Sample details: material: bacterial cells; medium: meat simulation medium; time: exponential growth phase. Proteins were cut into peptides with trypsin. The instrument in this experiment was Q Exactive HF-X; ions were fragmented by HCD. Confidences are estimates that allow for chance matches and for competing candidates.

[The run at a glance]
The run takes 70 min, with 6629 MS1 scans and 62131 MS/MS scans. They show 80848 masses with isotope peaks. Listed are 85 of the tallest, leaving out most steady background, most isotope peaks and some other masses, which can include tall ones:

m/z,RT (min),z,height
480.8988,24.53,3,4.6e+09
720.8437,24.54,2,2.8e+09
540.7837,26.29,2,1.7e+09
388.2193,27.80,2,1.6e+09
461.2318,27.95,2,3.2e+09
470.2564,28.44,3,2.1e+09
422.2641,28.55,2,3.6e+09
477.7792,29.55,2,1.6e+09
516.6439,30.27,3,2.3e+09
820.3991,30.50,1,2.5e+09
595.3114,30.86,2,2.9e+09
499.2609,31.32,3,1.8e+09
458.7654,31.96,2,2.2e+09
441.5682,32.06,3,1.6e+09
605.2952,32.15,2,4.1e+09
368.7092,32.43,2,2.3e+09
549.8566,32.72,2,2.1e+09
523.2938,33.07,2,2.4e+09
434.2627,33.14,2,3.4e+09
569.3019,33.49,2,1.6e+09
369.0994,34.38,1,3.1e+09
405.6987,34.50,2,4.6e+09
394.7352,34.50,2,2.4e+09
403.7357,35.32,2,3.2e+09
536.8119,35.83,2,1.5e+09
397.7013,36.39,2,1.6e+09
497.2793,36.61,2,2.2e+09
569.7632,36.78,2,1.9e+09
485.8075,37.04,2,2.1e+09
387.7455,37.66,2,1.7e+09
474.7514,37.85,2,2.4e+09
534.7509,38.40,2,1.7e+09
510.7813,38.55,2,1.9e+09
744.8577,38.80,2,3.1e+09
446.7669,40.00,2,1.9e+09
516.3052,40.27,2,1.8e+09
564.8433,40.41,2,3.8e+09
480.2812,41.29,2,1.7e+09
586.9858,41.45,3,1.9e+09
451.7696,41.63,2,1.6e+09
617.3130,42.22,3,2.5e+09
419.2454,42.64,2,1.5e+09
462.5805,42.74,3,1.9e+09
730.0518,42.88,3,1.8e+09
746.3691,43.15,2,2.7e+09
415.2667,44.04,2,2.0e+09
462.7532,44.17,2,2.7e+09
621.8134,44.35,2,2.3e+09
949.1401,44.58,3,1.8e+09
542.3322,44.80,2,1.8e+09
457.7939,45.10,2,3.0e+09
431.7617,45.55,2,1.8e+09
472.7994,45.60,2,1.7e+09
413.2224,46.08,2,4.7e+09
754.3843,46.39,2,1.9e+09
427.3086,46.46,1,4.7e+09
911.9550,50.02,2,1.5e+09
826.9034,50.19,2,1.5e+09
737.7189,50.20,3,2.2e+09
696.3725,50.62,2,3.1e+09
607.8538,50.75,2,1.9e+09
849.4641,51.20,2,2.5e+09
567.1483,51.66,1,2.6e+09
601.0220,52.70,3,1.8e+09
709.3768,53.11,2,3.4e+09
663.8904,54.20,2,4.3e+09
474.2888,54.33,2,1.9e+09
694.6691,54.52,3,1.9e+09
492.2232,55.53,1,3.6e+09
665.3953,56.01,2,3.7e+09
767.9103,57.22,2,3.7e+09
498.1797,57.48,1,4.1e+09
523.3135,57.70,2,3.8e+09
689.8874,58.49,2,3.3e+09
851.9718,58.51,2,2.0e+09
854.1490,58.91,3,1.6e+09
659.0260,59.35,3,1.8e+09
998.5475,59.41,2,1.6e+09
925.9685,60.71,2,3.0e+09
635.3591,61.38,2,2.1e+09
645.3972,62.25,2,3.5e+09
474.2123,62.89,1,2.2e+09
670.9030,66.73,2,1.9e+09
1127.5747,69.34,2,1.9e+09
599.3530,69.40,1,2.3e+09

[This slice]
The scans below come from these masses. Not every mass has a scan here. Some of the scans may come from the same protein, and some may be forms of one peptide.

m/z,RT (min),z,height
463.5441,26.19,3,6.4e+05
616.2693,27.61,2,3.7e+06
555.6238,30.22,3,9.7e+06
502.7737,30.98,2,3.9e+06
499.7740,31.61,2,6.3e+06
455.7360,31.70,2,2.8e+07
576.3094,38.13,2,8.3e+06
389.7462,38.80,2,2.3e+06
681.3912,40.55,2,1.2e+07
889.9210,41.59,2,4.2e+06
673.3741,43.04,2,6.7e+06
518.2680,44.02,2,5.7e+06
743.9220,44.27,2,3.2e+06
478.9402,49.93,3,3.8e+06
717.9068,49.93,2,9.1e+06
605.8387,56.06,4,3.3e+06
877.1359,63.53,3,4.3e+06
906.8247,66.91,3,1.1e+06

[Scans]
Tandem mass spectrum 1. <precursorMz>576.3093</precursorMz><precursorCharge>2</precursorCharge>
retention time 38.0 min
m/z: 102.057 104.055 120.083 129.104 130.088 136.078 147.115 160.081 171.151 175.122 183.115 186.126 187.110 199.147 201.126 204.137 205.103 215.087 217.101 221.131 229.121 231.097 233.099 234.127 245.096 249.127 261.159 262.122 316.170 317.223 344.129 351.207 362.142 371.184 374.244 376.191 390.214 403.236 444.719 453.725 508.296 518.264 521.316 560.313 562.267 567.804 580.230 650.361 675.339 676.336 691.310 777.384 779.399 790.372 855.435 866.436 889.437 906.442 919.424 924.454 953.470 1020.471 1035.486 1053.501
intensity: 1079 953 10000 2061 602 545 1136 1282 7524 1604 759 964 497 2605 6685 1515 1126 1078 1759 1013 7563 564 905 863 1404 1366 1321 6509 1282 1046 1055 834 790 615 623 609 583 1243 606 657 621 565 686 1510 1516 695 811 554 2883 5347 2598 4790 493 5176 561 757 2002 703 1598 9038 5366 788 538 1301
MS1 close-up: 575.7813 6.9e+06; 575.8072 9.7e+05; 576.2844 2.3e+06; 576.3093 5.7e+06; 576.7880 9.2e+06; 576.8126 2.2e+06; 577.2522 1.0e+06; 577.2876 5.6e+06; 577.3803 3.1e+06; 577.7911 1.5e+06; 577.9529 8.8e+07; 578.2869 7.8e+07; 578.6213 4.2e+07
ID: VVSSEEFINK
Estimated confidence: 99%
Source protein: ATP-binding cassette domain-containing protein (RAK27_16355, A0AAW9K370)
Annotation:
mz,ion
102.057,imm E
120.083,imm F
129.104,y1-H2O+
130.088,y1-NH3+
147.115,y1+
171.151,a2+
199.147,b2+
261.159,y2+
374.244,y3+
518.264,y9-NH3++
521.316,y4+
650.361,y5+
779.399,y6+
866.436,y7+
953.470,y8+
Further peaks fit a co-eluting peptide: VEFTTGDVER (2+), giving y1+ 175.122, b2+ 229.121, b3+ 376.191, y3+ 403.236, y6+ 676.336, y7+ 777.384, y8+ 924.454, y9+ 1053.501

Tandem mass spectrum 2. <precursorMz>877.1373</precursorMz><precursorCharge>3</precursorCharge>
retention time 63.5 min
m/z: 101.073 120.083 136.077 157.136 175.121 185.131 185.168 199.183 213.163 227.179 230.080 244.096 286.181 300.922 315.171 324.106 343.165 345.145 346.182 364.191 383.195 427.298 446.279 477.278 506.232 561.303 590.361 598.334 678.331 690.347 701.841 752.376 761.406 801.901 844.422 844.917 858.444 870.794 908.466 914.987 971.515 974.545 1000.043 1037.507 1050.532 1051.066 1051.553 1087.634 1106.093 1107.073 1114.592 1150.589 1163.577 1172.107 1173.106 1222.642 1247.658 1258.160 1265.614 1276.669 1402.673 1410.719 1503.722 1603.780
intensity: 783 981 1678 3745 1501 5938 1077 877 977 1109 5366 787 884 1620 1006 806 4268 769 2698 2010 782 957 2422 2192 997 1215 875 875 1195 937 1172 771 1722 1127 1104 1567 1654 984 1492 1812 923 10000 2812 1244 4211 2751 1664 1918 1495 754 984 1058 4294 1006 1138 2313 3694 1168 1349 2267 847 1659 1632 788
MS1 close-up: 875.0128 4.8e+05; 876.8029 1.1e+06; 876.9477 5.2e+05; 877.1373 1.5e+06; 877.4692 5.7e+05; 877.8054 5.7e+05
ID: IATDQTGILIVTHDLEFAEDIGTR at M+1
Estimated confidence: 99%
Source protein: ATP-binding cassette domain-containing protein (RAK27_16355, A0AAW9K370)
Annotation:
mz,ion
101.073,imm Q
120.083,imm F
157.136,a2+
175.121,y1+
185.131,b2+
185.168,int. IV-CO
199.183,int. IL-CO
213.163,int. IV
227.179,int. IL
244.096,int. DQ
286.181,b3+
345.145,int. TDQ
383.195,b4-H2O+
427.298,int. LIVT
446.279,y4+
561.303,y5+
690.347,y6+
701.841,y12++
752.376,y13++
801.901,y14++
858.444,y15++
870.794,p-H2O+++
908.466,y8+
914.987,y16++
971.515,y17++
1000.043,y18++
1037.507,y9+
1106.093,y20-NH3++
1114.592,y20++
1150.589,y10+
1163.577,y21-NH3++
1172.107,y21++
1222.642,y22++
1258.160,y23++
1265.614,y11+
1402.673,y12+
1503.722,y13+

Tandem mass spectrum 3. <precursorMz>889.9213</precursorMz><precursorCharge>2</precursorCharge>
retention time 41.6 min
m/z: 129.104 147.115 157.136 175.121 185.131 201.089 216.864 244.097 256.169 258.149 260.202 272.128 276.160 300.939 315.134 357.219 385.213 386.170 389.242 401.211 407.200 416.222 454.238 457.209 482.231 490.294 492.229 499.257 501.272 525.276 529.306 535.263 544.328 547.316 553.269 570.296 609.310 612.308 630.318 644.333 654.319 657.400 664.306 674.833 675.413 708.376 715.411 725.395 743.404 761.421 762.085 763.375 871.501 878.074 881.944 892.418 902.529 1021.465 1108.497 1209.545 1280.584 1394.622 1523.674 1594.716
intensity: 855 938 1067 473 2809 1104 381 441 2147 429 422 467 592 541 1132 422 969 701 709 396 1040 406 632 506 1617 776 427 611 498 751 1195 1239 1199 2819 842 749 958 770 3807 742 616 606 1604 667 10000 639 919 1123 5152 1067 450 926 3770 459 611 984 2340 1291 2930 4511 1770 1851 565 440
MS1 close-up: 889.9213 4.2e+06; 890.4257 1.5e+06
ID: LAAENATSEEVEQMEK
Estimated confidence: 99%
Source protein: FadR/GntR family transcriptional regulator (RAK27_02880, A0AAW9JSP5)
Annotation:
mz,ion
129.104,y1-H2O+
147.115,y1+
157.136,a2+
185.131,b2+
256.169,b3+
258.149,y2-H2O+
272.128,int. AAE
276.160,y2+
315.134,int. AEN
357.219,a4+
385.213,b4+
386.170,int. AAEN
407.200,y3+
482.231,b5-NH3+
499.257,b5+
535.263,y4+
553.269,b6-NH3+
570.296,b6+
654.319,b7-NH3+
664.306,y5+
763.375,y6+
892.418,y7+
1021.465,y8+
1108.497,y9+
1209.545,y10+
1280.584,y11+
1394.622,y12+
1523.674,y13+
1594.716,y14+

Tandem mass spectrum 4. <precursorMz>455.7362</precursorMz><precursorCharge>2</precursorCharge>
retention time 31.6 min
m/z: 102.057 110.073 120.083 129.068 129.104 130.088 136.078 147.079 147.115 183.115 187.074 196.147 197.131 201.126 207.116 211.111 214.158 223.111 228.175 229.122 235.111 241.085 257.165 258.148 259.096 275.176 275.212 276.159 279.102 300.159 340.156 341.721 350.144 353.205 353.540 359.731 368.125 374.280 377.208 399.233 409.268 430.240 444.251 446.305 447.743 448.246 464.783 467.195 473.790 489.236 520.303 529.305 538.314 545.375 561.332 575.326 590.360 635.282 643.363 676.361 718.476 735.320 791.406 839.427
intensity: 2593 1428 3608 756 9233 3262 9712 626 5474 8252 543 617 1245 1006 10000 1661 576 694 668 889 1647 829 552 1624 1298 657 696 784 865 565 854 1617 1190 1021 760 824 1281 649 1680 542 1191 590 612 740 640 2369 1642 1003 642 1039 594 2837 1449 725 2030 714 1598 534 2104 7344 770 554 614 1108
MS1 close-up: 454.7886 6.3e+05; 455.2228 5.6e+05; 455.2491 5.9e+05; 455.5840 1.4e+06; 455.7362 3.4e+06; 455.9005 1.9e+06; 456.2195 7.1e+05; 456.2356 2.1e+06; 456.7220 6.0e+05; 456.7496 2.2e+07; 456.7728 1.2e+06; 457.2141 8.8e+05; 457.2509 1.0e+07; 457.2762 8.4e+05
ID: AYDIATEK
Estimated confidence: 99%
Source protein: Stage 0 sporulation family protein (RAK27_12015, A0AAW9K0I5)
Annotation:
mz,ion
102.057,imm E
129.104,y1-H2O+
130.088,y1-NH3+
136.078,imm Y
147.115,y1+
201.126,int. DI-CO
207.116,a2+
229.122,int. DI
235.111,b2+
258.148,y2-H2O+
276.159,y2+
279.102,int. YD
300.159,int. DIA
377.208,y3+
430.240,y4-H2O+
448.246,y4+
561.332,y5+
676.361,y6+
839.427,y7+

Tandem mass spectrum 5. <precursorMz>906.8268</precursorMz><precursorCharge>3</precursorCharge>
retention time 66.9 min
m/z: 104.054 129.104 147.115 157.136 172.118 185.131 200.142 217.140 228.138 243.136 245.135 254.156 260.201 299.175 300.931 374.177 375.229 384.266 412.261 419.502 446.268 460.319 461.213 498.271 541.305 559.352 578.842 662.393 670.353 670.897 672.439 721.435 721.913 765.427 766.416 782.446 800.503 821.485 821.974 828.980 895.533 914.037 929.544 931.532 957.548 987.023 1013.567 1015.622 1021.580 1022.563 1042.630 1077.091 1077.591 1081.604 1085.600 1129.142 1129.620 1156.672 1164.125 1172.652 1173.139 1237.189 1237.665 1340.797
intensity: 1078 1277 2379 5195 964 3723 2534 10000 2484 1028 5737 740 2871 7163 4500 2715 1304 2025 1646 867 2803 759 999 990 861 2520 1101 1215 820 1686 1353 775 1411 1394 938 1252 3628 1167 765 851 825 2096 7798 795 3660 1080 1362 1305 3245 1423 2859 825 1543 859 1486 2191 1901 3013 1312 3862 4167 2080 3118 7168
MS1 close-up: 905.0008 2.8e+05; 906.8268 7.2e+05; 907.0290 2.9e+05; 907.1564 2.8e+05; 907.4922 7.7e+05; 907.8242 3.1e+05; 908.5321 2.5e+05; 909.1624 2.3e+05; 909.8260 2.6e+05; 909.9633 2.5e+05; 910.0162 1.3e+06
ID: MLESSQQSGQSLAQQVANKIESLIK at M+1
Estimated confidence: 95%
Source protein: FadR/GntR family transcriptional regulator (RAK27_02880, A0AAW9JSP5)
Annotation:
mz,ion
104.054,imm M
129.104,y1-H2O+
147.115,y1+
217.140,a2+
245.135,b2+
260.201,y2+
299.175,int. QVA
374.177,b3+
460.319,y4+
461.213,b4+
721.435,y13++
821.485,y15++
914.037,y17++
957.548,y18++
1015.622,y9+
1021.580,y19++
1077.091,y20-NH3++
1077.591,y20-NH3++ iso1
1085.600,y20++
1164.125,y22-NH3++
1172.652,y22++

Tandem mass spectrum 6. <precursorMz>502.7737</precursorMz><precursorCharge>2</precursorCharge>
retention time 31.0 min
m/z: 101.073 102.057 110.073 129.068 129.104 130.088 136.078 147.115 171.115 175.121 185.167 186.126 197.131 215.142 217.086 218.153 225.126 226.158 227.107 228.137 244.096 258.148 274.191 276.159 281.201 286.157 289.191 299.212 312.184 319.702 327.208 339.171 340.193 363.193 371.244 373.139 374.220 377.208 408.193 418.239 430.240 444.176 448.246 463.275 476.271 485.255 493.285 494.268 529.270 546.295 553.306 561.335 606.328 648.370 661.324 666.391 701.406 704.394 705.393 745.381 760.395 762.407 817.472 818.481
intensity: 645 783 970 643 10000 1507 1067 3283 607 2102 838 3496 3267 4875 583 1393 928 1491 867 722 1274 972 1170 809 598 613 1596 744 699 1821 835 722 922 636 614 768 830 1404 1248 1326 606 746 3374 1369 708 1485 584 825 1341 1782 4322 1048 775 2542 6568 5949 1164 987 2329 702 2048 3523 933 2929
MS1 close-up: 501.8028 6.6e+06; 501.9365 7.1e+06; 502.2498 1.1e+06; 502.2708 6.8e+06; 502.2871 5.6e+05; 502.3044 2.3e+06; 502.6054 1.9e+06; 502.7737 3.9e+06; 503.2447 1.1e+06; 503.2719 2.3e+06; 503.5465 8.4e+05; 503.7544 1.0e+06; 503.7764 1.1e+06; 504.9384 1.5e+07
ID: EINSIATEK
Estimated confidence: 99%
Source protein: Stage 0 sporulation family protein (RAK27_12015, A0AAW9K0I5)
Annotation:
mz,ion
102.057,a1+
129.104,y1-H2O+
130.088,y1-NH3+
147.115,y1+
215.142,a2+
225.126,b2-H2O+
258.148,y2-H2O+
276.159,y2+
339.171,b3-H2O+
377.208,y3+
448.246,y4+
561.335,y5+
648.370,y6+
745.381,y7-NH3+
762.407,y7+
Further peaks fit a co-eluting peptide: GKIVELSEK (2+), giving b2+ 186.126, b3+ 299.212, y3+ 363.193, y6+ 704.394, y7+ 817.472

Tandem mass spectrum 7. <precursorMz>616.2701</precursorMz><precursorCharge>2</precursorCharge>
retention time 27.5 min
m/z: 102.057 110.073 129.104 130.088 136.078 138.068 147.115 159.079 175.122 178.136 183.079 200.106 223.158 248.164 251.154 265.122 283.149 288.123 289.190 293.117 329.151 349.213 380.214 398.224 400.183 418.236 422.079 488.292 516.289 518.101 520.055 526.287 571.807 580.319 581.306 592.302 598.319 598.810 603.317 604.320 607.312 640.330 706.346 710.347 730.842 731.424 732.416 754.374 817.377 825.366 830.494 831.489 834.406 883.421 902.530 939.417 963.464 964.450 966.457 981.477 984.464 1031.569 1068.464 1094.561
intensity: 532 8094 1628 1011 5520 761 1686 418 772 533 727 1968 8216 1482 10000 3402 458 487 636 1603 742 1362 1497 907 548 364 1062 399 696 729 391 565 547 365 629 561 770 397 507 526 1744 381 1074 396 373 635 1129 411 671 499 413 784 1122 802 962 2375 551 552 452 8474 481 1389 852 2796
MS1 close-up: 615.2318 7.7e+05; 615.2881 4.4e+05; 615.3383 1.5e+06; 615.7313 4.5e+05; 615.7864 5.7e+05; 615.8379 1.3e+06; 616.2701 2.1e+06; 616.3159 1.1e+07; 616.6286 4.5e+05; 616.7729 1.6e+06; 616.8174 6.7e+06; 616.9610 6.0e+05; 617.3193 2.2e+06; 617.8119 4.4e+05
ID: YENDEYEAAK
Estimated confidence: 99%
Source protein: Stage 0 sporulation family protein (RAK27_12015, A0AAW9K0I5)
Annotation:
mz,ion
102.057,imm E
129.104,y1-H2O+
130.088,y1-NH3+
136.078,imm Y
147.115,y1+
265.122,a2+
289.190,y3+
293.117,b2+
418.236,y4+
581.306,y5+
710.347,y6+
825.366,y7+
939.417,y8+
1068.464,y9+
Further peaks fit a co-eluting peptide: HLFQNNETTK (2+), giving y2+ 248.164, b2+ 251.154, y3+ 349.213, b3+ 398.224, b4+ 526.287, y5+ 592.302, b5+ 640.330, y6+ 706.346, b6+ 754.374, y7+ 834.406, b7+ 883.421, y8+ 981.477, b8+ 984.464, y9+ 1094.561

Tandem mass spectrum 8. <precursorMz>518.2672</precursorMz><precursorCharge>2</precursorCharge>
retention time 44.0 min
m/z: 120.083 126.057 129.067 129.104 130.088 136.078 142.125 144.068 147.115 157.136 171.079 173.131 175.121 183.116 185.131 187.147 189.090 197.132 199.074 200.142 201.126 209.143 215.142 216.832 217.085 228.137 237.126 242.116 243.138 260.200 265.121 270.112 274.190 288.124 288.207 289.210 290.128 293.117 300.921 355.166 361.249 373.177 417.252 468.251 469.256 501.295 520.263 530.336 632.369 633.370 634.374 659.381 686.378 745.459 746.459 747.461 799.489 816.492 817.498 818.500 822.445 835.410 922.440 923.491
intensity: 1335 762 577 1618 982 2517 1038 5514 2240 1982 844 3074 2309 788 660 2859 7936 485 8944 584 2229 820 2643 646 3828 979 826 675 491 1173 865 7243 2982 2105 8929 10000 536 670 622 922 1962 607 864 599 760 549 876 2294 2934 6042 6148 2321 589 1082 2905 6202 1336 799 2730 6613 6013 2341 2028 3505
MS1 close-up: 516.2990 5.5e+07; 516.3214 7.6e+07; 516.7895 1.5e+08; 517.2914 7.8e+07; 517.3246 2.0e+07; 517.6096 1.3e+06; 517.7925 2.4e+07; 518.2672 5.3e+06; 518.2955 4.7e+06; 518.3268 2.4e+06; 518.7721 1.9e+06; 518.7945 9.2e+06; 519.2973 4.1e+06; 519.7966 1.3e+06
ID: LSSDLMDVR
Estimated confidence: 90%
Source protein: FadR/GntR family transcriptional regulator (RAK27_02880, A0AAW9JSP5)
Annotation:
mz,ion
173.131,a2+
175.121,y1+
183.116,b2-H2O+
201.126,b2+
274.190,y2+
520.263,y4+
835.410,y7+
922.440,y8+
Further peaks fit a co-eluting peptide: DTAIDGVTIK (2+), giving y1+ 147.115, b2+ 217.085, y2+ 260.200, b3+ 288.124, y3+ 361.249, y6+ 632.369, y7+ 745.459, y8+ 816.492

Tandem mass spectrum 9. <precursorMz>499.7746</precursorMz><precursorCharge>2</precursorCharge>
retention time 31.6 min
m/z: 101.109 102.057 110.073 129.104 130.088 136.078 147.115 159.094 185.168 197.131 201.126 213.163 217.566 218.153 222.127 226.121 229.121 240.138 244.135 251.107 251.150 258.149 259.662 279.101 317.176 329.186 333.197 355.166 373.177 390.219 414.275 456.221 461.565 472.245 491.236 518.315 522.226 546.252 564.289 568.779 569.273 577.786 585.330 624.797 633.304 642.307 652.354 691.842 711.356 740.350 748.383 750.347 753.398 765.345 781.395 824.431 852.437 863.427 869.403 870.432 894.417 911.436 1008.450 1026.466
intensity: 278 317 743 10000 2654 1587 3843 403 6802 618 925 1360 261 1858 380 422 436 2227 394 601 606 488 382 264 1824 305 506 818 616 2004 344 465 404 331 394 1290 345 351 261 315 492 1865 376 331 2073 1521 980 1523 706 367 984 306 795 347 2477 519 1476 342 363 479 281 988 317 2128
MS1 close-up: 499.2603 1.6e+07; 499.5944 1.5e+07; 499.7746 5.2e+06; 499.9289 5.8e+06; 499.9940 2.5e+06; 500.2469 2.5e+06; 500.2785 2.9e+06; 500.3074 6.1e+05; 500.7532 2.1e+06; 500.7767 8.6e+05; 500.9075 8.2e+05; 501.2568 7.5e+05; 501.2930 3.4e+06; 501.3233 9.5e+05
ID: (-17.03)-QIGVRDEAK
Estimated confidence: 90%
Source protein: Stage 0 sporulation family protein (RAK27_12015, A0AAW9K0I5)
Annotation:
mz,ion
101.109,imm K
102.057,imm E
129.104,y1-H2O+
130.088,y1-NH3+
147.115,y1+
197.131,a2+
201.126,y2-NH3+
218.153,y2+
329.186,y3-H2O+
652.354,b6+
753.398,a7+
781.395,b7+
852.437,b8+
Further peaks fit a co-eluting peptide: LVEKDYDDKGWK (3+), giving b2+ 213.163, y2+ 333.197, y3+ 390.219, y4+ 518.315, b5+ 585.330, b7+ 863.427, y7+ 911.436, y8+ 1026.466

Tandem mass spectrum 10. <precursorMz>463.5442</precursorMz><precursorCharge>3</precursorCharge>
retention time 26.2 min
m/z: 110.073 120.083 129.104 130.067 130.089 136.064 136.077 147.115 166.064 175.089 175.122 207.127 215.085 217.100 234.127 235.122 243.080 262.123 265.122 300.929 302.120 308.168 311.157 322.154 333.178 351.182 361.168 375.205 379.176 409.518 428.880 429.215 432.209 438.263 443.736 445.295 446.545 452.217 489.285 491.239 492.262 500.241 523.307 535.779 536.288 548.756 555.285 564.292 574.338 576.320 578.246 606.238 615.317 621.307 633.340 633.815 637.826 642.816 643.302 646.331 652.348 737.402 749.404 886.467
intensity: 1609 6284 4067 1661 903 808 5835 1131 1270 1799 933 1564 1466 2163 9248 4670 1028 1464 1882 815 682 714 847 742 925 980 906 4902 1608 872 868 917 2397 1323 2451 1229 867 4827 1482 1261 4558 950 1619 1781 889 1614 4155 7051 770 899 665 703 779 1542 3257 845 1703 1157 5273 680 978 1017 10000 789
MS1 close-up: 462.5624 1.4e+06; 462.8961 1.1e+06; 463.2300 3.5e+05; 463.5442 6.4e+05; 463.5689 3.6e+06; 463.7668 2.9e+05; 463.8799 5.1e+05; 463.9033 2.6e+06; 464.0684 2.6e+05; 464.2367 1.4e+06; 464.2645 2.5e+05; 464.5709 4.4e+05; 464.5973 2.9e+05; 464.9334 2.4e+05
ID: YEN(+0.98)DEYEAAKR
Estimated confidence: 80%
Source protein: Stage 0 sporulation family protein (RAK27_12015, A0AAW9K0I5), if the peptide is right
Annotation:
mz,ion
136.077,imm Y
175.122,y1+
265.122,a2+
445.295,y4+
491.239,y8++
548.756,y9++
574.338,y5+
737.402,y6+

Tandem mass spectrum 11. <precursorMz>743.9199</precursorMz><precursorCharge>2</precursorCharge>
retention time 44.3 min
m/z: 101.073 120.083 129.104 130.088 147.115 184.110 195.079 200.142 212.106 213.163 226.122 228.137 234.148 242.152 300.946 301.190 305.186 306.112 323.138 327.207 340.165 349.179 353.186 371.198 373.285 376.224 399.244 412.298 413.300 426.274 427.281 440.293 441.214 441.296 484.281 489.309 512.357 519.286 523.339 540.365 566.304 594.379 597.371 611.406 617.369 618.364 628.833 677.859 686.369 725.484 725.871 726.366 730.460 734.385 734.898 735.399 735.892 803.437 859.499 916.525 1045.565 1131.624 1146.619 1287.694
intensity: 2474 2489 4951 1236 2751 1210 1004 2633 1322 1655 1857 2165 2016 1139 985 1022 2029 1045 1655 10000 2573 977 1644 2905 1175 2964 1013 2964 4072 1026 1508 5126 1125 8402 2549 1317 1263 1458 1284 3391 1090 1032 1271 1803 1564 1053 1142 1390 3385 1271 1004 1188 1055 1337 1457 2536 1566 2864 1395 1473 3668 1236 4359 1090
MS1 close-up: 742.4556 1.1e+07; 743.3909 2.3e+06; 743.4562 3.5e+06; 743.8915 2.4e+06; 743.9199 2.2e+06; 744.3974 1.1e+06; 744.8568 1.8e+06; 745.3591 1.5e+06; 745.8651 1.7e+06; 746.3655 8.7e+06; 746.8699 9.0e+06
ID: KAEELLGQVGLSDK
Estimated confidence: 90%
Source protein: ATP-binding cassette domain-containing protein (RAK27_16355, A0AAW9K370)
Annotation:
mz,ion
101.073,imm Q
129.104,y1-H2O+
130.088,y1-NH3+
147.115,y1+
200.142,b2+
301.190,a3+
349.179,y3+
519.286,y5+
618.364,y6+
735.399,p-NH3++
803.437,y8+
916.525,y9+
1287.694,y12+

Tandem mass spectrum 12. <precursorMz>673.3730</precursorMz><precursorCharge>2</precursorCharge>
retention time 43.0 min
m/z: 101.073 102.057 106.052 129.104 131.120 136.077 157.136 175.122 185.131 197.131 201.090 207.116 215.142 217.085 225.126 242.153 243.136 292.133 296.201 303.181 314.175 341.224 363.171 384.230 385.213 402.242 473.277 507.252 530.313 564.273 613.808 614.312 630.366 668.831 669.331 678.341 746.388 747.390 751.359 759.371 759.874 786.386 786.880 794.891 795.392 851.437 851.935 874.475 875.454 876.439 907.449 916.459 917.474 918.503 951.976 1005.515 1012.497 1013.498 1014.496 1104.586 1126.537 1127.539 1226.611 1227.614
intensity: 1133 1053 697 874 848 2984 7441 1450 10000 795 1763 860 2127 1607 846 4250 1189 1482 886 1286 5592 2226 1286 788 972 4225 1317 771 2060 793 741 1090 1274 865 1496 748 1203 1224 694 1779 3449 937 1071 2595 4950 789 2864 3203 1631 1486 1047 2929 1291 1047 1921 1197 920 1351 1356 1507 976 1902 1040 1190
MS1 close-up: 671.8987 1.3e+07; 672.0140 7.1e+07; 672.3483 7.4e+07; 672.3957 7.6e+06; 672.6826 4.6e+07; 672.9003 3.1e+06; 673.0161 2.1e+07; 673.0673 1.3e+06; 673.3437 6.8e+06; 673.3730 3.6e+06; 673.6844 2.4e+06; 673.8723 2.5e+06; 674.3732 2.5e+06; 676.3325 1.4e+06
ID: IQVMPSTLSGGQK
Estimated confidence: 65%
Source protein: ATP-binding cassette domain-containing protein (RAK27_16355, A0AAW9K370), if the peptide is right
Annotation:
mz,ion
101.073,imm Q
129.104,y1-H2O+
225.126,b2-NH3+
242.153,b2+
341.224,b3+
874.475,y9+
1005.515,y10+
1104.586,y11+
Further peaks fit a co-eluting peptide: LAEIAYQVNHETDNIGAR (3+), giving y1+ 175.122, b2+ 185.131, y3+ 303.181, b3+ 314.175, y5+ 530.313, y7+ 746.388, y9+ 1012.497, y10+ 1126.537

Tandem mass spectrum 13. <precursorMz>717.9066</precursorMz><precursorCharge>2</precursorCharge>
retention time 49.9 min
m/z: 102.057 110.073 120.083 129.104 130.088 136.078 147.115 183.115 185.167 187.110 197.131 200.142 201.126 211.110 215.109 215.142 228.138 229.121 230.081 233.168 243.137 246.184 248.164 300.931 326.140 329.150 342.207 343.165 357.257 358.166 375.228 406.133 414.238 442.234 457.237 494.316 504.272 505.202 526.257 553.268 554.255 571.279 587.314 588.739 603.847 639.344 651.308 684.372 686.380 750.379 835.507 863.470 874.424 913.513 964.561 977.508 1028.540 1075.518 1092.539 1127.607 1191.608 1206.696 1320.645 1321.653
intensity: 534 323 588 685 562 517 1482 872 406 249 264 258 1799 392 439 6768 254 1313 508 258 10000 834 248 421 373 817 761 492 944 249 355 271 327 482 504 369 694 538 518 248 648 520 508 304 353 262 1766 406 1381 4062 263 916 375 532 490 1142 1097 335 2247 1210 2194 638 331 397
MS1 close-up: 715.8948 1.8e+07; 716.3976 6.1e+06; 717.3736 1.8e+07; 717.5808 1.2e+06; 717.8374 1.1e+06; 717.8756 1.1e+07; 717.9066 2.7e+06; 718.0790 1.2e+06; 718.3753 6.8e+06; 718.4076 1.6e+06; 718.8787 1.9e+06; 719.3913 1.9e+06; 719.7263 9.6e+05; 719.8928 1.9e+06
ID: EVLEEDLIHPLK
Estimated confidence: 99%
Source protein: Stage 0 sporulation family protein (RAK27_12015, A0AAW9K0I5)
Annotation:
mz,ion
102.057,a1+
110.073,imm H
129.104,y1-H2O+
130.088,y1-NH3+
147.115,y1+
201.126,a2+
211.110,b2-H2O+
229.121,b2+
342.207,b3+
357.257,y3+
494.316,y4+
603.847,y10++
964.561,y8+
1206.696,y10+
Further peaks fit a co-eluting peptide: IEVDNIVM(+15.99)EEVK (2+), giving b2+ 243.137, y2+ 246.184, y3+ 375.228, b4+ 457.237, y4+ 504.272, b5+ 571.279, y5+ 651.308, y6+ 750.379, y7+ 863.470, y8+ 977.508, y9+ 1092.539, y10+ 1191.608

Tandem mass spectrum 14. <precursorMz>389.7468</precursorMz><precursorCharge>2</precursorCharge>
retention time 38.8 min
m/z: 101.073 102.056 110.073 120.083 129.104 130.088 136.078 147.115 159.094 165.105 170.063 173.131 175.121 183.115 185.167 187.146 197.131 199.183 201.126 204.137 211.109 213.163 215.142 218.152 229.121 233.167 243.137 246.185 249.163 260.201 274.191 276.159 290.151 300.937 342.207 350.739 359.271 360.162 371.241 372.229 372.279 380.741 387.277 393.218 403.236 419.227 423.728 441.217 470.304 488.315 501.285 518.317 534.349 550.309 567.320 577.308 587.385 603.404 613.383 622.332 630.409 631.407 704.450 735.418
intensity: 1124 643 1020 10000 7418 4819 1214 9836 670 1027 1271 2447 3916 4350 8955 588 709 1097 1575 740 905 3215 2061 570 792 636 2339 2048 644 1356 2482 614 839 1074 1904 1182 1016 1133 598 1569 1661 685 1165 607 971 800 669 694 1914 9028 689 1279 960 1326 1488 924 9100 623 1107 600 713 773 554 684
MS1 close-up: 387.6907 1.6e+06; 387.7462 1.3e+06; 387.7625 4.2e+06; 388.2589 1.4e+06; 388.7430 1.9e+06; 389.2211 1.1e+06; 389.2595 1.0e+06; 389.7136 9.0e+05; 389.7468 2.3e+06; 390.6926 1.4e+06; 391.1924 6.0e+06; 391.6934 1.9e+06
ID: none found

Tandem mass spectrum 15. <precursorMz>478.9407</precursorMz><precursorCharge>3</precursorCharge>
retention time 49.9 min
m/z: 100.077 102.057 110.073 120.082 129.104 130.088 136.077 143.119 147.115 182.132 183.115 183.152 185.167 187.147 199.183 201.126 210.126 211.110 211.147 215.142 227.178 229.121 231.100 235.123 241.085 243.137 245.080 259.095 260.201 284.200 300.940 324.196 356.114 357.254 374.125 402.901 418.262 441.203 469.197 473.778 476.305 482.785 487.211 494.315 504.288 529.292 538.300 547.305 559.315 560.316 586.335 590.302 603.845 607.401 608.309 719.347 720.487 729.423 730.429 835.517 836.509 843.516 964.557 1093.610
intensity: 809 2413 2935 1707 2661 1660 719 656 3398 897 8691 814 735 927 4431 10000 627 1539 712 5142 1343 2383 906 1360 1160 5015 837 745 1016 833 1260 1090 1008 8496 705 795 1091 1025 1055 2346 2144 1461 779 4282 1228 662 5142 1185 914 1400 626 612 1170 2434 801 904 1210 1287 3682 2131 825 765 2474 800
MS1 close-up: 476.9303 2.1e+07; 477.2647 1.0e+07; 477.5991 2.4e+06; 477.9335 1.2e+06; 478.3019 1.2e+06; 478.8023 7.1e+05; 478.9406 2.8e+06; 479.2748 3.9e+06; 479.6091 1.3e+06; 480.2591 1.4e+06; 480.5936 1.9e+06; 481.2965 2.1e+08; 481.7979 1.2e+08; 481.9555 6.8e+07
Same neutral mass as scan 13, in a different charge state and at about the same time. The peaks in common include that scan's b2+, y1+, y3+, y4+, y8+ and y10++.
ID: EVLEEDLIHPLK
Estimated confidence: 99%
Source protein: Stage 0 sporulation family protein (RAK27_12015, A0AAW9K0I5)
Annotation:
mz,ion
102.057,a1+
110.073,imm H
129.104,y1-H2O+
130.088,y1-NH3+
147.115,y1+
183.152,int. PL-CO
199.183,int. LI-CO
201.126,a2+
211.110,b2-H2O+
211.147,int. PL
215.142,int. LE-CO
227.178,int. LI
229.121,b2+
231.100,int. EE-CO
235.123,int. HP
241.085,int. EE-H2O
243.137,int. LE
245.080,int. ED
259.095,int. EE
260.201,y2+
324.196,b3-H2O+
356.114,int. EED-H2O
357.254,y3+
374.125,int. EED
402.901,y10+++
418.262,y7++
473.778,y8-H2O++
476.305,y4-H2O+
482.785,y8++
487.211,int. LEED
494.315,y4+
538.300,y9-H2O++
547.305,y9++
603.845,y10++
607.401,y5+
720.487,y6+
835.517,y7+
964.557,y8+
1093.610,y9+

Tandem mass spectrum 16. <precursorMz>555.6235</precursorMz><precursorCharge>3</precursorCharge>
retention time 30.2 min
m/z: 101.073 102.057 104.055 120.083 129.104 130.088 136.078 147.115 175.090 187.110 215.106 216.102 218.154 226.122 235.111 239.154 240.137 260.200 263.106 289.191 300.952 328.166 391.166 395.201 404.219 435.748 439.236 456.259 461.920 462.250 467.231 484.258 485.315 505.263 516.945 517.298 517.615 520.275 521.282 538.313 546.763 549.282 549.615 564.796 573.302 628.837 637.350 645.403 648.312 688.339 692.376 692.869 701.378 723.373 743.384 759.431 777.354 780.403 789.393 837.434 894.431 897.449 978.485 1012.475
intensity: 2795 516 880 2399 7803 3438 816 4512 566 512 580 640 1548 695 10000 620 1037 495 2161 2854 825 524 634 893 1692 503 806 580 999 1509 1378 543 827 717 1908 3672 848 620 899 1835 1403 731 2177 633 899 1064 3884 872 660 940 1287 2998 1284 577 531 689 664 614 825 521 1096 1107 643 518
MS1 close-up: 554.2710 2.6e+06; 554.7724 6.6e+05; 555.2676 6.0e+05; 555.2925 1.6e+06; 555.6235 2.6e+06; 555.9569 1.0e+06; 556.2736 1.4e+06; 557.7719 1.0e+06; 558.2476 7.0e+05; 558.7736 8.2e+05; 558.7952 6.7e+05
ID: DFQKEEQNKIDAAK at M+1
Estimated confidence: 99%
Source protein: Stage 0 sporulation family protein (RAK27_12015, A0AAW9K0I5)
Annotation:
mz,ion
101.073,imm Q
102.057,imm E
120.083,imm F
129.104,y1-H2O+
130.088,y1-NH3+
147.115,y1+
218.154,y2+
235.111,a2+
263.106,b2+
289.191,y3+
391.166,b3+
404.219,y4+
435.748,y8-NH3++
516.945,y13+++
549.282,p-H2O+++
549.615,p-NH3+++
573.302,y10++
628.837,y11-NH3++
637.350,y11++
645.403,y6+
648.312,b5+
688.339,b11++
692.376,y12-H2O++
692.869,y12-NH3++
701.378,y12++
777.354,b6+

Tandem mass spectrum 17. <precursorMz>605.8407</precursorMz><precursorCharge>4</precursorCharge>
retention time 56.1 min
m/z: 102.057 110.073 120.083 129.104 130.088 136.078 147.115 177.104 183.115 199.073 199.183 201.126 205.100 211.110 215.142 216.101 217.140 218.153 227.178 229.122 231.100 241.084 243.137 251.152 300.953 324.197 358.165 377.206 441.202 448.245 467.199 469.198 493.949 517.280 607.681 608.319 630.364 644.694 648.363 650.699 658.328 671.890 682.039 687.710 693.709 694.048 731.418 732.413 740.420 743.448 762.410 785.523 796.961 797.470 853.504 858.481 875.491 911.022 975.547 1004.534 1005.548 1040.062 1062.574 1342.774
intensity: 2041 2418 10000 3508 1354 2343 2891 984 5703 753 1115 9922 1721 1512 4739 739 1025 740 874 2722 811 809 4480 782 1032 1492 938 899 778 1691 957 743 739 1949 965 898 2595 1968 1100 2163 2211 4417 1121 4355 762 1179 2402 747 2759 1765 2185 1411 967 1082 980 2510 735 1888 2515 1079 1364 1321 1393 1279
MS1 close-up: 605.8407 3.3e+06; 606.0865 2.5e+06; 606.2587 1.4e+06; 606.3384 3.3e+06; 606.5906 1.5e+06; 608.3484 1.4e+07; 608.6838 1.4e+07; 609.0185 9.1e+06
Relative to scan 15, the neutral mass is about 985.53 Da heavier. Recurring here: that scan's b2+ and y1+. Shifted by that mass, divided by the ion's charge: scan 15's y3+ to 1342.774 (y12+ here), y7++ to 911.022 (y16++ here), y8++ to 975.547 (y17++ here), y9++ to 1040.062 (y18++ here).
ID: EVLEEDLIHPLKEINSIATEK
Estimated confidence: 90%
Source protein: Stage 0 sporulation family protein (RAK27_12015, A0AAW9K0I5)
Annotation:
mz,ion
102.057,a1+
110.073,imm H
129.104,y1-H2O+
130.088,y1-NH3+
147.115,y1+
199.183,int. LI-CO
201.126,a2+
211.110,b2-H2O+
215.142,int. LE-CO
227.178,int. LI
229.122,b2+
231.100,int. TE
243.137,int. LE
251.152,int. IH
324.197,b3-H2O+
358.165,int. EDL
377.206,y3+
448.245,y4+
493.949,y13+++
607.681,y16+++
648.363,y6+
650.699,y17+++
671.890,y12++
682.039,b18+++
693.709,y18+++
694.048,y18+++ iso1
731.418,y13-H2O++
740.420,y13++
762.410,y7+
796.961,y14++
797.470,y14++ iso1
853.504,y15++
875.491,y8+
911.022,y16++
975.547,y17++
1004.534,y9+
1040.062,y18++
1342.774,y12+
Further peaks fit a co-eluting peptide: FGFDLLNGQAK (2+), giving b2+ 205.100, y2+ 218.153, b4+ 467.199, y5+ 517.280, y6+ 630.364, y7+ 743.448, y8+ 858.481, y9+ 1005.548, y10+ 1062.574

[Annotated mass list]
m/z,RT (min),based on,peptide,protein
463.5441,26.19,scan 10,YEN(+0.98)DEYEAAKR (uncertain),"Stage 0 sporulation family protein (A0AAW9K0I5), if the peptide is right"
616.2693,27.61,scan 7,YENDEYEAAK,Stage 0 sporulation family protein (A0AAW9K0I5)
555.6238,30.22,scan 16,DFQKEEQNKIDAAK at M+1,Stage 0 sporulation family protein (A0AAW9K0I5)
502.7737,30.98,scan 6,EINSIATEK,Stage 0 sporulation family protein (A0AAW9K0I5)
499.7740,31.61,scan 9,(-17.03)-QIGVRDEAK,Stage 0 sporulation family protein (A0AAW9K0I5)
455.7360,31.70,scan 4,AYDIATEK,Stage 0 sporulation family protein (A0AAW9K0I5)
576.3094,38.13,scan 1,VVSSEEFINK,ATP-binding cassette domain-containing protein (A0AAW9K370)
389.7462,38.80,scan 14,unknown,-
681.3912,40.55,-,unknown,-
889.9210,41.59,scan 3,LAAENATSEEVEQMEK,FadR/GntR family transcriptional regulator (A0AAW9JSP5)
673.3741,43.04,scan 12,IQVMPSTLSGGQK (uncertain),"ATP-binding cassette domain-containing protein (A0AAW9K370), if the peptide is right"
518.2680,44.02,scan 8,LSSDLMDVR,FadR/GntR family transcriptional regulator (A0AAW9JSP5)
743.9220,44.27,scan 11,KAEELLGQVGLSDK,ATP-binding cassette domain-containing protein (A0AAW9K370)
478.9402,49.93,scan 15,EVLEEDLIHPLK,Stage 0 sporulation family protein (A0AAW9K0I5)
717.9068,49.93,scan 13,EVLEEDLIHPLK,Stage 0 sporulation family protein (A0AAW9K0I5)
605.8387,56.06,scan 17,EVLEEDLIHPLKEINSIATEK,Stage 0 sporulation family protein (A0AAW9K0I5)
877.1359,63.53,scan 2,IATDQTGILIVTHDLEFAEDIGTR at M+1,ATP-binding cassette domain-containing protein (A0AAW9K370)
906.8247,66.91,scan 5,MLESSQQSGQSLAQQVANKIESLIK at M+1,FadR/GntR family transcriptional regulator (A0AAW9JSP5)

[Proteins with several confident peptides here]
- Scans 1, 2 and 11: 3 peptides of ATP-binding cassette domain-containing protein (RAK27_16355, A0AAW9K370). These scans cover residues 126-139 and 192-225 of its 225 residues. Scan 12 may belong here too.
- Scans 3, 5 and 8: 3 peptides of FadR/GntR family transcriptional regulator (RAK27_02880, A0AAW9JSP5). These scans cover residues 1-25, 97-105 and 115-130 of its 227 residues.
- Scans 4, 6, 7, 9, 13, 15, 16 and 17: 7 peptides of Stage 0 sporulation family protein (RAK27_12015, A0AAW9K0I5). These scans cover residues 50-92, 145-153 and 207-216 of its 270 residues. Scan 10 may belong here too.